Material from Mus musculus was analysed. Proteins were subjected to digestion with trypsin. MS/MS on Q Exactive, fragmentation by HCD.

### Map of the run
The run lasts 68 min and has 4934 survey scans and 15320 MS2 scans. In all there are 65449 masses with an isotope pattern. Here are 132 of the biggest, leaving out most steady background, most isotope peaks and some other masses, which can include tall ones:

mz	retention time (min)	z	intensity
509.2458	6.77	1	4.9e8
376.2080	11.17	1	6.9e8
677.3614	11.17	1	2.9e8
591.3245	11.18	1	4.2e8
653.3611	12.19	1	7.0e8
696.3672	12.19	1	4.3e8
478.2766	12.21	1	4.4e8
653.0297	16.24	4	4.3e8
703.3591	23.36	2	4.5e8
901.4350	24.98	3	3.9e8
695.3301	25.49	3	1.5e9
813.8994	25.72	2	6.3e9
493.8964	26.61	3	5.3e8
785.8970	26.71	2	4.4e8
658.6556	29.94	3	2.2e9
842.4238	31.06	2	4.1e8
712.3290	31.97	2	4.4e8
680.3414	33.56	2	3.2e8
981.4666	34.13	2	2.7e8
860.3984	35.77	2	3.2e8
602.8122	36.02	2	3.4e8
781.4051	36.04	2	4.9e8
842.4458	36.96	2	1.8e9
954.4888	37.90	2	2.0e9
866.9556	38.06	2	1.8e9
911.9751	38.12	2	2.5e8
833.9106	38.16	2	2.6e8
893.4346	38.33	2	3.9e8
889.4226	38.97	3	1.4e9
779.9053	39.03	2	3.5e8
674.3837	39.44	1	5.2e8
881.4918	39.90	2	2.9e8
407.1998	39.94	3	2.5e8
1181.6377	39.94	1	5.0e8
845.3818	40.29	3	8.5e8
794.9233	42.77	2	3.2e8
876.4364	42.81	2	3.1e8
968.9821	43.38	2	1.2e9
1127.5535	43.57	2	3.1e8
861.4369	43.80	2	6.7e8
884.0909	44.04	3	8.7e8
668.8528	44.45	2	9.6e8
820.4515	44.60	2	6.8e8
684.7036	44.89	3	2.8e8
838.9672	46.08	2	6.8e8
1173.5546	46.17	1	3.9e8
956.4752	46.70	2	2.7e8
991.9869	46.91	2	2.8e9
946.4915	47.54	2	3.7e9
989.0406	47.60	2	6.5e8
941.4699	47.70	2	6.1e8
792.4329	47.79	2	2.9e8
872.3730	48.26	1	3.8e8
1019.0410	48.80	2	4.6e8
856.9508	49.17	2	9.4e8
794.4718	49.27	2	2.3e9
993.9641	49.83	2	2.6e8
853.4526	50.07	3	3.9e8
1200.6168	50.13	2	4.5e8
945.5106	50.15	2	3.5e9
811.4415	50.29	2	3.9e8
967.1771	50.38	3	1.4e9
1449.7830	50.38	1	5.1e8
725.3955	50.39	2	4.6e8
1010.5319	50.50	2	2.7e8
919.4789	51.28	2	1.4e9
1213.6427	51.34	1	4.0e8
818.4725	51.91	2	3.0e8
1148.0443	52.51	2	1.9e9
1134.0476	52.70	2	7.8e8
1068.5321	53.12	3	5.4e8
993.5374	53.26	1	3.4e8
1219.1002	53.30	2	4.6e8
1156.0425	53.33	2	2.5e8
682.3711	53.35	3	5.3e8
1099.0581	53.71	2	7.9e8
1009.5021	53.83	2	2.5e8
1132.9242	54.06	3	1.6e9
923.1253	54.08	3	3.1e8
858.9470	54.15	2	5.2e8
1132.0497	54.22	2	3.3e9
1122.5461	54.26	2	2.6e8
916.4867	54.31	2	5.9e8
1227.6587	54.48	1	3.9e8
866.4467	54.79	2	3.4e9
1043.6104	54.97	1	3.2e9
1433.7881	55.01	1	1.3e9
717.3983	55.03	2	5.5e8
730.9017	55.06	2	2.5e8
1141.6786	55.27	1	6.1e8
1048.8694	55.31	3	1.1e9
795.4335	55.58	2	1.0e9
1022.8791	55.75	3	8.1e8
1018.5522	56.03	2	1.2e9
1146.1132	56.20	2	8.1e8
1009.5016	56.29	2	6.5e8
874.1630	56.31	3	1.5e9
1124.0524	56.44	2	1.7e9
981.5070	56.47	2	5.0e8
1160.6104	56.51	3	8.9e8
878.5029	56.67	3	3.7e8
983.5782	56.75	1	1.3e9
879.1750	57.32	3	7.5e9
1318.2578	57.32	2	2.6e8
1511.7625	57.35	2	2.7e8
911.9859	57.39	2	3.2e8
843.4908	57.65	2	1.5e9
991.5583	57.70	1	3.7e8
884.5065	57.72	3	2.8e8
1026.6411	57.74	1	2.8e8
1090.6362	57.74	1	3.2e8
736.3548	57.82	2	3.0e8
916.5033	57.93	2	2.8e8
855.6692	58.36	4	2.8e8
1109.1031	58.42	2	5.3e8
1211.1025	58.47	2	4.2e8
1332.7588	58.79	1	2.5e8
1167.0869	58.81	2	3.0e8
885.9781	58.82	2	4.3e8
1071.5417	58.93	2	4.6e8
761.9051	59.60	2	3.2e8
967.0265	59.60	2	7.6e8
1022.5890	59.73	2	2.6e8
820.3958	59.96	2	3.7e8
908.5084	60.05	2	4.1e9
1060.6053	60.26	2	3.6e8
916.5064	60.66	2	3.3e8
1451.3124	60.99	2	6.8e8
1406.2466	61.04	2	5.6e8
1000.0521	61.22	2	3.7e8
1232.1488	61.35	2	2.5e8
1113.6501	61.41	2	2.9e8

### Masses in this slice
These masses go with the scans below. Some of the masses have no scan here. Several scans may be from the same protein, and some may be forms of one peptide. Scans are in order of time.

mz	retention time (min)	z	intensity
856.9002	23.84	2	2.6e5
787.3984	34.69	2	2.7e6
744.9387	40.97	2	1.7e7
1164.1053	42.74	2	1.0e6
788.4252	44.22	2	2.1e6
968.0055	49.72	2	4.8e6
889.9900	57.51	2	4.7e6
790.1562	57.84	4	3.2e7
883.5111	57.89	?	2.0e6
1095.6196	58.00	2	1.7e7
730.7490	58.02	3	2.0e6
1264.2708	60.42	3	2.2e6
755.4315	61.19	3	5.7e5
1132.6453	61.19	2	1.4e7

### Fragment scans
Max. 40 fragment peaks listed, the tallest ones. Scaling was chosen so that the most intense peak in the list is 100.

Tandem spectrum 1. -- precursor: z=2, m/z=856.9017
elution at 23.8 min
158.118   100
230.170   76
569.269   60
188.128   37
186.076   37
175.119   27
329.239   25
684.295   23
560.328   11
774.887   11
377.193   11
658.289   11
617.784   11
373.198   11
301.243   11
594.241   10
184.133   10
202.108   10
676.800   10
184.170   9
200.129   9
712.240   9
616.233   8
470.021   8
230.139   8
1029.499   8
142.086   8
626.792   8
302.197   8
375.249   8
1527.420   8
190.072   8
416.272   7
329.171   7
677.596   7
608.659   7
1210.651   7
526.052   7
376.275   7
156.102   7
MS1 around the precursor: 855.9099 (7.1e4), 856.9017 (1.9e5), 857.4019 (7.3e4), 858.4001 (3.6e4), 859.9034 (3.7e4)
Explained peaks:
- y1, 175.119
- y5, 569.269
- y6, 684.295
- b1, 329.239
- b2, 416.272
- b4, 560.328
- b8, 1029.499
- a1, 301.243
- whole tag, 230.170
Peptide matches:
  [+229.1629]-VSGSPEQDDYSSGR 0.90
Source protein: RNA-binding protein 45 (Rbm45, Q8BHN5)

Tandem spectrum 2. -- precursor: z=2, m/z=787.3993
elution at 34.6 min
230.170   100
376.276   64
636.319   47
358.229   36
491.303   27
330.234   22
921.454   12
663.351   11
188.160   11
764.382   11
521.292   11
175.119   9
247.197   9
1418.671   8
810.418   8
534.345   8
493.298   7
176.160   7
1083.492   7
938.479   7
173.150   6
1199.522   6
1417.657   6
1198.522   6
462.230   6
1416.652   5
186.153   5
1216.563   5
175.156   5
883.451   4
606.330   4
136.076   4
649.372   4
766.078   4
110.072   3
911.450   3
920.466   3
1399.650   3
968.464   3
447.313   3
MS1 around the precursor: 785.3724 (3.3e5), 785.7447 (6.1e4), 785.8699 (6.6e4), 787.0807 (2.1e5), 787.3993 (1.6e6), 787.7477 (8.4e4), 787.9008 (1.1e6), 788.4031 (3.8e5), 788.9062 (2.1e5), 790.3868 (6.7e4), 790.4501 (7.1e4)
Explained peaks:
- y1, 376.276
- y2, 491.303
- y3, 606.330
- y4, 663.351
- y5, 810.418
- y6, 938.479
- y8, 1216.563
- b1, 358.229
- b2, 521.292
- b3, 636.319
- b4, 764.382
- b5, 911.450
- b6, 968.464
- b7, 1083.492
- b8, 1198.522
- y6-H2O, 920.466
- y6-NH3, 921.454
- a1, 330.234
- a2, 493.298
- a5, 883.451
- immonium Y, 136.076
- whole tag, 230.170
- b8 13C, 1199.522
Peptide matches:
  [+229.1629]-QYDQFGDDK[+229.1629] 0.99
Source protein: DnaJ homolog subfamily B member 12 (Dnajb12, Q9QYI4)

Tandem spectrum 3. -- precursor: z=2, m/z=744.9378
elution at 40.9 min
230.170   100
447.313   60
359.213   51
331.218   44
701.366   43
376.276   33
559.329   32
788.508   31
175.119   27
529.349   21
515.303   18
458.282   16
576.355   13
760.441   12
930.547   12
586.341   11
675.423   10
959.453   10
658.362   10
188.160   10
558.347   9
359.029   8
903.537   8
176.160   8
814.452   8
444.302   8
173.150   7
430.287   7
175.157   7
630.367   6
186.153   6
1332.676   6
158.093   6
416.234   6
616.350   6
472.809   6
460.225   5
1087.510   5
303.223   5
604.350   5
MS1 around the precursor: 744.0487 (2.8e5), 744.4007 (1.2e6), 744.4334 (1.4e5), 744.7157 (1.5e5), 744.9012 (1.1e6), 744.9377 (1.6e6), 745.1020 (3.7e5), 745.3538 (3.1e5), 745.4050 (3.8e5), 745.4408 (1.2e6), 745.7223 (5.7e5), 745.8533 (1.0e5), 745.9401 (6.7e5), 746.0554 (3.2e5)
Explained peaks:
- y1, 376.276
- y2, 447.313
- y3, 576.355
- y4, 675.423
- y5, 788.508
- y6, 903.537
- b1, 359.213
- b2, 458.282
- b3, 515.303
- b4, 586.341
- b5, 701.366
- b6, 814.452
- y3-H2O, 558.347
- y3-NH3, 559.329
- a1, 331.218
- a2, 430.287
- whole tag, 230.170
Peptide matches:
  [+229.1629]-EVGADLVEAK[+229.1629] 0.99
Source protein: AMP deaminase 1 (Ampd1, Q3V1D3)

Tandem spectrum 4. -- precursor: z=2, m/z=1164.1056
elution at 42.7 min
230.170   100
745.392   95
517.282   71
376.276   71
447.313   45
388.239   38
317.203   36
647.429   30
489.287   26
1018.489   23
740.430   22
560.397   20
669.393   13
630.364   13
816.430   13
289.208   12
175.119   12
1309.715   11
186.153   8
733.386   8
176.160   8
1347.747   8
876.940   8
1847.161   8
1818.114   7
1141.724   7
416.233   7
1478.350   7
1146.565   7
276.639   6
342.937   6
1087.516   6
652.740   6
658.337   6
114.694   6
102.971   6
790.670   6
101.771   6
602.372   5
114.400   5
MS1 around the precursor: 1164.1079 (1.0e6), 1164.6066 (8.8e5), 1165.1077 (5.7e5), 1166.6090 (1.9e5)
Explained peaks:
- y1, 376.276
- y2, 447.313
- y3, 560.397
- y4, 647.429
- y11, 1309.715
- b1, 317.203
- b2, 388.239
- b3, 517.282
- b4, 630.364
- b5, 745.392
- b6, 816.430
- b8, 1018.489
- b9-H2O, 1087.516
- a1, 289.208
- a3, 489.287
- a4, 602.372
- whole tag, 230.170
Peptide matches:
  [+229.1629]-SAELDASDSSSSSNLSLAK[+229.1629] 0.99
Source protein: MAP/microtubule affinity-regulating kinase 3 (Mark3, Q03141)

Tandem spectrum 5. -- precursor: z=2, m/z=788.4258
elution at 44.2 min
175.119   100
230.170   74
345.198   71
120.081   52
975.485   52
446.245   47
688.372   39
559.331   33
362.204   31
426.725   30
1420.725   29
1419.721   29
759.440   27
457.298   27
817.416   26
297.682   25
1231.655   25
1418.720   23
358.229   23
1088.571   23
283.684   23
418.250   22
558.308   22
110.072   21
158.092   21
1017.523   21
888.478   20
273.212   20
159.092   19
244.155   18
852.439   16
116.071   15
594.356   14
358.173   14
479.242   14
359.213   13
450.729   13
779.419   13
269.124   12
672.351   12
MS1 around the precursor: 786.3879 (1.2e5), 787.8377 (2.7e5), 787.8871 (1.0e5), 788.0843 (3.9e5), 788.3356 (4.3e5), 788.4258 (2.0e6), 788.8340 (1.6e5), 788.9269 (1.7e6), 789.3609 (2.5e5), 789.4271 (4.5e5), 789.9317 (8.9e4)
Explained peaks:
- y1, 175.119
- y7, 759.440
- y8, 888.478
- y9, 1017.523
- y11, 1231.655
- b1, 345.198
- b2, 446.245
- b3, 559.331
- b4, 688.372
- b5, 817.416
- b7, 975.485
- b8, 1088.571
- y1-NH3, 158.092
- y3-NH3, 358.173
- a2, 418.250
- p-H2O++, 779.419
- whole tag, 230.170
Peptide matches:
  [+229.1629]-N[+0.9840]TIEETGILAER 0.99
Source protein: Laminin subunit gamma-1 (Lamc1, P02468)

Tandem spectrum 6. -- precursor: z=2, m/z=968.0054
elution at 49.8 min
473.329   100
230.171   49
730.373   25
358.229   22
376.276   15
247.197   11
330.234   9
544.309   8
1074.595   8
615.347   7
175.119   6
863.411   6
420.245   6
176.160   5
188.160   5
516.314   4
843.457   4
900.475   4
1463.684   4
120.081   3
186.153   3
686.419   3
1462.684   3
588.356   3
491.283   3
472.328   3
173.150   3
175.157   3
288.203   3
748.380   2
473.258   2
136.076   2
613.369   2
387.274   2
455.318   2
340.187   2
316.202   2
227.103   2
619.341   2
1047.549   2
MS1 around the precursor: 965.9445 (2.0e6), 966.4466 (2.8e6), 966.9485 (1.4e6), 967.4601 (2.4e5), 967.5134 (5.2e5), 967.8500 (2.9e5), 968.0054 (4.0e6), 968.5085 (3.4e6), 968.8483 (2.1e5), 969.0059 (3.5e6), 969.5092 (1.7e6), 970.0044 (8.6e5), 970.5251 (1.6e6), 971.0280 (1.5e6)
Explained peaks:
- y1, 376.276
- y2, 473.329
- y3, 588.356
- b1, 358.229
- b2, 544.309
- b3, 615.347
- b4, 730.373
- b5, 843.457
- b6, 900.475
- b7, 1047.549
- b11, 1462.684
- y2-H2O, 455.318
- a1, 330.234
- a2, 516.314
- immonium F, 120.081
- whole tag, 230.171
- b11 13C, 1463.684
Peptide matches:
  [+229.1629]-QWADIGFQGDDPK[+229.1629] 0.99
Source protein: ELMO domain-containing protein 2 (Elmod2, Q8BGF6)

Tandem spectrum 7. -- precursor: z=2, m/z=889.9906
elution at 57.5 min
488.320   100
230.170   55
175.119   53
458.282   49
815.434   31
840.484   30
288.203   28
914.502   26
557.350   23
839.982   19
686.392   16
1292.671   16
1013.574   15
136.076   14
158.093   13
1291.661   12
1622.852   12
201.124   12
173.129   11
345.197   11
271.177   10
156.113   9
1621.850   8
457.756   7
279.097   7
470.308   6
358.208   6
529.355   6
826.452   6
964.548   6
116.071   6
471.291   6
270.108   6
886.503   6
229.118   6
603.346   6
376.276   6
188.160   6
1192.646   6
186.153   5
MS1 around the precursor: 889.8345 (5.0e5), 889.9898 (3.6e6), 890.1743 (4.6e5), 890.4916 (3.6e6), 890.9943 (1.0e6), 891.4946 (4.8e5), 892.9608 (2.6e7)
Explained peaks:
- y1, 175.119
- y2, 288.203
- y4, 488.320
- y5, 603.346
- y8, 964.548
- b1, 458.282
- b2, 557.350
- b3, 686.392
- b4, 815.434
- b5, 914.502
- b6, 1013.574
- b8, 1291.661
- y1-NH3, 158.093
- y2-NH3, 271.177
- y3-NH3, 358.208
- y4-H2O, 470.308
- y4-NH3, 471.291
- a2, 529.355
- a5, 886.503
- int. LS-CO, 173.129
- int. LS, 201.124
- int. VE, 229.118
- int. YD, 279.097
- immonium Y, 136.076
- whole tag, 230.170
- b8 13C, 1292.671
Peptide matches:
  [+229.1629]-K[+100.0160]VEEVVYDLSIR 0.90
Source protein: Translin (Tsn, Q62348)

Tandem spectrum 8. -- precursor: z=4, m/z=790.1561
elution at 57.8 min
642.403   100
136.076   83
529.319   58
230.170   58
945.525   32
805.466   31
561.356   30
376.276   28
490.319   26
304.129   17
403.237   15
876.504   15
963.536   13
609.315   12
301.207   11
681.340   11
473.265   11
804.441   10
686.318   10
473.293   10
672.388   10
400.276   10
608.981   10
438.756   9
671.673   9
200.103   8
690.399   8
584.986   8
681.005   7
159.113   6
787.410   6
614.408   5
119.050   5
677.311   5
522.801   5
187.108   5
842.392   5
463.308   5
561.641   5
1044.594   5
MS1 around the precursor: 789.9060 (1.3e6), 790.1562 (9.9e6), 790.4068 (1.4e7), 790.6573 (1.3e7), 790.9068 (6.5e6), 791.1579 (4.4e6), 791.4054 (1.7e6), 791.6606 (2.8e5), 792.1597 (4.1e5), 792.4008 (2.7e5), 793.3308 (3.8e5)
Explained peaks:
- y1, 376.276
- y2, 490.319
- y3, 561.356
- y4, 690.399
- y5, 804.441
- y10++, 686.318
- b1, 301.207
- b2, 400.276
- b3, 529.319
- b4, 642.403
- b5, 805.466
- b6, 876.504
- b7, 963.536
- y2-NH3, 473.293
- y4-H2O, 672.388
- y5-NH3, 787.410
- y10-H2O++, 677.311
- b7-H2O, 945.525
- b8-H2O, 1044.594
- a4, 614.408
- int. SV-CO, 159.113
- int. SV, 187.108
- int. AQ, 200.103
- immonium Y, 136.076
- whole tag, 230.170
Peptide matches:
  [+229.1629]-AVEIYASVAQLTPVDSEALENEANK[+229.1629], carrying a calcium ion in place of two protons (+37.947 Da) at an undetermined site 0.90
Source protein: Laminin subunit gamma-1 (Lamc1, P02468)

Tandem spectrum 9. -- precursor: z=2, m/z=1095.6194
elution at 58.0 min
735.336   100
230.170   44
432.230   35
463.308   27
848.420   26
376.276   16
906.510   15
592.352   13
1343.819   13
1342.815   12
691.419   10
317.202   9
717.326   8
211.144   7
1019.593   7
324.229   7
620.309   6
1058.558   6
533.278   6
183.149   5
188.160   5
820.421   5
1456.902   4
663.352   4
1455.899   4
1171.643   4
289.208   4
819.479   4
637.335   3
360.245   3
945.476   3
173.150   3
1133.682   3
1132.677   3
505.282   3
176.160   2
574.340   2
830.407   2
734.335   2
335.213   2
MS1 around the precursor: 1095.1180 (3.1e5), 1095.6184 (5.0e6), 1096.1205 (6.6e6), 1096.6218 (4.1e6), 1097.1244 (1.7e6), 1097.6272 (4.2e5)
Explained peaks:
- y1, 376.276
- y2, 463.308
- y3, 592.352
- y4, 691.419
- y5, 819.479
- y6, 906.510
- y7, 1019.593
- y8, 1132.677
- y10, 1342.815
- y11, 1455.899
- b1, 317.202
- b2, 432.230
- b3, 533.278
- b4, 620.309
- b5, 735.336
- b6, 848.420
- b7, 945.476
- b8, 1058.558
- b9, 1171.643
- y3-H2O, 574.340
- b5-H2O, 717.326
- b6-H2O, 830.407
- a1, 289.208
- a3, 505.282
- a6, 820.421
- int. IP-CO, 183.149
- int. IP, 211.144
- int. IPL, 324.229
- whole tag, 230.170
- y8 13C, 1133.682
- y10 13C, 1343.819
- y11 13C, 1456.902
Peptide matches:
  [+229.1629]-SDTSDIPLLLSQVESK[+229.1629] 0.99
Source protein: Protein FAM98B (Fam98b, Q80VD1)

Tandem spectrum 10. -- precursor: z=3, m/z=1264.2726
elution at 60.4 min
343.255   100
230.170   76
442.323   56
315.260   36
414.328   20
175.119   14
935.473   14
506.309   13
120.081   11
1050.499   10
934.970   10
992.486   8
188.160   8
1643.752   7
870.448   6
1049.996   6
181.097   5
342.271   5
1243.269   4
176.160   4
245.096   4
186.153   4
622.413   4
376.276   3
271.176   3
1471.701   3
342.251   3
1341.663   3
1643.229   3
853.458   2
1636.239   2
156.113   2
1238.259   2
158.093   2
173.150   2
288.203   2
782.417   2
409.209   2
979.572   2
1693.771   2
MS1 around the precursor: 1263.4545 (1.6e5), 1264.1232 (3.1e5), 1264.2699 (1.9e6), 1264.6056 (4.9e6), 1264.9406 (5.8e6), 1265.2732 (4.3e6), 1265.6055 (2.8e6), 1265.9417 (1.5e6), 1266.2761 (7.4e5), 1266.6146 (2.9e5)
Explained peaks:
- y1, 175.119
- y2, 288.203
- y4, 506.309
- y6, 782.417
- y7, 853.458
- y11, 1341.663
- y14++, 870.448
- y15++, 934.970
- y16++, 992.486
- y17++, 1049.996
- b1, 343.255
- b2, 442.323
- y1-NH3, 158.093
- y2-NH3, 271.176
- b4-CH4SO, 622.413
- b7-CH4SO, 979.572
- a1, 315.260
- a2, 414.328
- int. PM[+15.9949], 245.096
- immonium F, 120.081
- whole tag, 230.170
- y15++ 13C, 935.473
- y17++ 13C, 1050.499
Peptide matches:
  [+229.1629]-LVPM[+15.9949]VEEFC[+57.0215]NLDDDELRESC[+57.0215]LQAFEAFLR 0.90
Source protein: Cullin-associated NEDD8-dissociated protein 2 (Cand2, Q6ZQ73)

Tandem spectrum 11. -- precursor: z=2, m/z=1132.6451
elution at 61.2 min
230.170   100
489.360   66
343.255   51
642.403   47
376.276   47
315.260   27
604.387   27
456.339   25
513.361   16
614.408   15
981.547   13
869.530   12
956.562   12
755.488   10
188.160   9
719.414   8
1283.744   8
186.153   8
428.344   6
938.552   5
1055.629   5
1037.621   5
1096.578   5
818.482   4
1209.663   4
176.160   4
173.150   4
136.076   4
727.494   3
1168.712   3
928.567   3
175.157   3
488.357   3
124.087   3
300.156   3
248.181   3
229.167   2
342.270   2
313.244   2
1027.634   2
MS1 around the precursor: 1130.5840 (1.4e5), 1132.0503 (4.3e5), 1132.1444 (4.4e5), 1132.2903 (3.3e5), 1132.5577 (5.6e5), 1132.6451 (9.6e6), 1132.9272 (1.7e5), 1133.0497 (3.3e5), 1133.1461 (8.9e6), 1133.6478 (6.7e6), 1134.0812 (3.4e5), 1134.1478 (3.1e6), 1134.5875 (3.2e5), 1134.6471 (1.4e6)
Explained peaks:
- y1, 376.276
- y2, 489.360
- y3, 604.387
- y4, 719.414
- y5, 818.482
- y6, 981.547
- y7, 1096.578
- y8, 1209.663
- b1, 343.255
- b2, 456.339
- b3, 513.361
- b4, 642.403
- b5, 755.488
- b6, 869.530
- b7, 956.562
- b8, 1055.629
- b9, 1168.712
- b10, 1283.744
- b7-H2O, 938.552
- b8-H2O, 1037.621
- a1, 315.260
- a2, 428.344
- a4, 614.408
- a5, 727.494
- a7, 928.567
- a8, 1027.634
- int. LGE, 300.156
- immonium Y, 136.076
- whole tag, 230.170
Peptide matches:
  [+229.1629]-LLGEINSVIDYVDDIK[+229.1629] 0.99
Source protein: Laminin subunit alpha-2 (Lama2, Q60675)

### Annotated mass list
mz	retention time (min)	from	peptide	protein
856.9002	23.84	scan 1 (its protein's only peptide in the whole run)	[+229.1629]-VSGSPEQDDYSSGR	Rbm45 (rests on one peptide)
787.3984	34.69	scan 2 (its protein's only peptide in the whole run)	[+229.1629]-QYDQFGDDK[+229.1629]	Dnajb12 (rests on one peptide)
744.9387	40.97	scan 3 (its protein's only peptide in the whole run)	[+229.1629]-EVGADLVEAK[+229.1629]	Ampd1 (rests on one peptide)
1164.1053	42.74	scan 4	[+229.1629]-SAELDASDSSSSSNLSLAK[+229.1629]	Mark3
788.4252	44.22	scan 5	[+229.1629]-N[+0.9840]TIEETGILAER	Lamc1
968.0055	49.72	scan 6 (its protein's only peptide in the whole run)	[+229.1629]-QWADIGFQGDDPK[+229.1629]	Elmod2 (rests on one peptide)
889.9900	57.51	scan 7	[+229.1629]-K[+100.0160]VEEVVYDLSIR	Tsn
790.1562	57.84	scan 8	[+229.1629]-AVEIYASVAQLTPVDSEALENEANK[+229.1629] with a calcium ion in place of two protons (+37.947 Da) (unlocalised)	Lamc1
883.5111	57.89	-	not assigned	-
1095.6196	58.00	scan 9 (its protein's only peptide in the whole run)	[+229.1629]-SDTSDIPLLLSQVESK[+229.1629]	Fam98b (rests on one peptide)
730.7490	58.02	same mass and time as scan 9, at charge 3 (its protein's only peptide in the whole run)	[+229.1629]-SDTSDIPLLLSQVESK[+229.1629]	Fam98b (rests on one peptide)
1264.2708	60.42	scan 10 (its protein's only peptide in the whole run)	[+229.1629]-LVPM[+15.9949]VEEFC[+57.0215]NLDDDELRESC[+57.0215]LQAFEAFLR	Cand2 (rests on one peptide)
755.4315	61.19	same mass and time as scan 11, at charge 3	[+229.1629]-LLGEINSVIDYVDDIK[+229.1629]	Lama2
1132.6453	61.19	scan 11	[+229.1629]-LLGEINSVIDYVDDIK[+229.1629]	Lama2

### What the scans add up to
- Scans 5 and 8: 2 peptides of Laminin subunit gamma-1 (Lamc1, P02468). These scans cover residues 1120-1131 and 1262-1286 of its 1607 residues.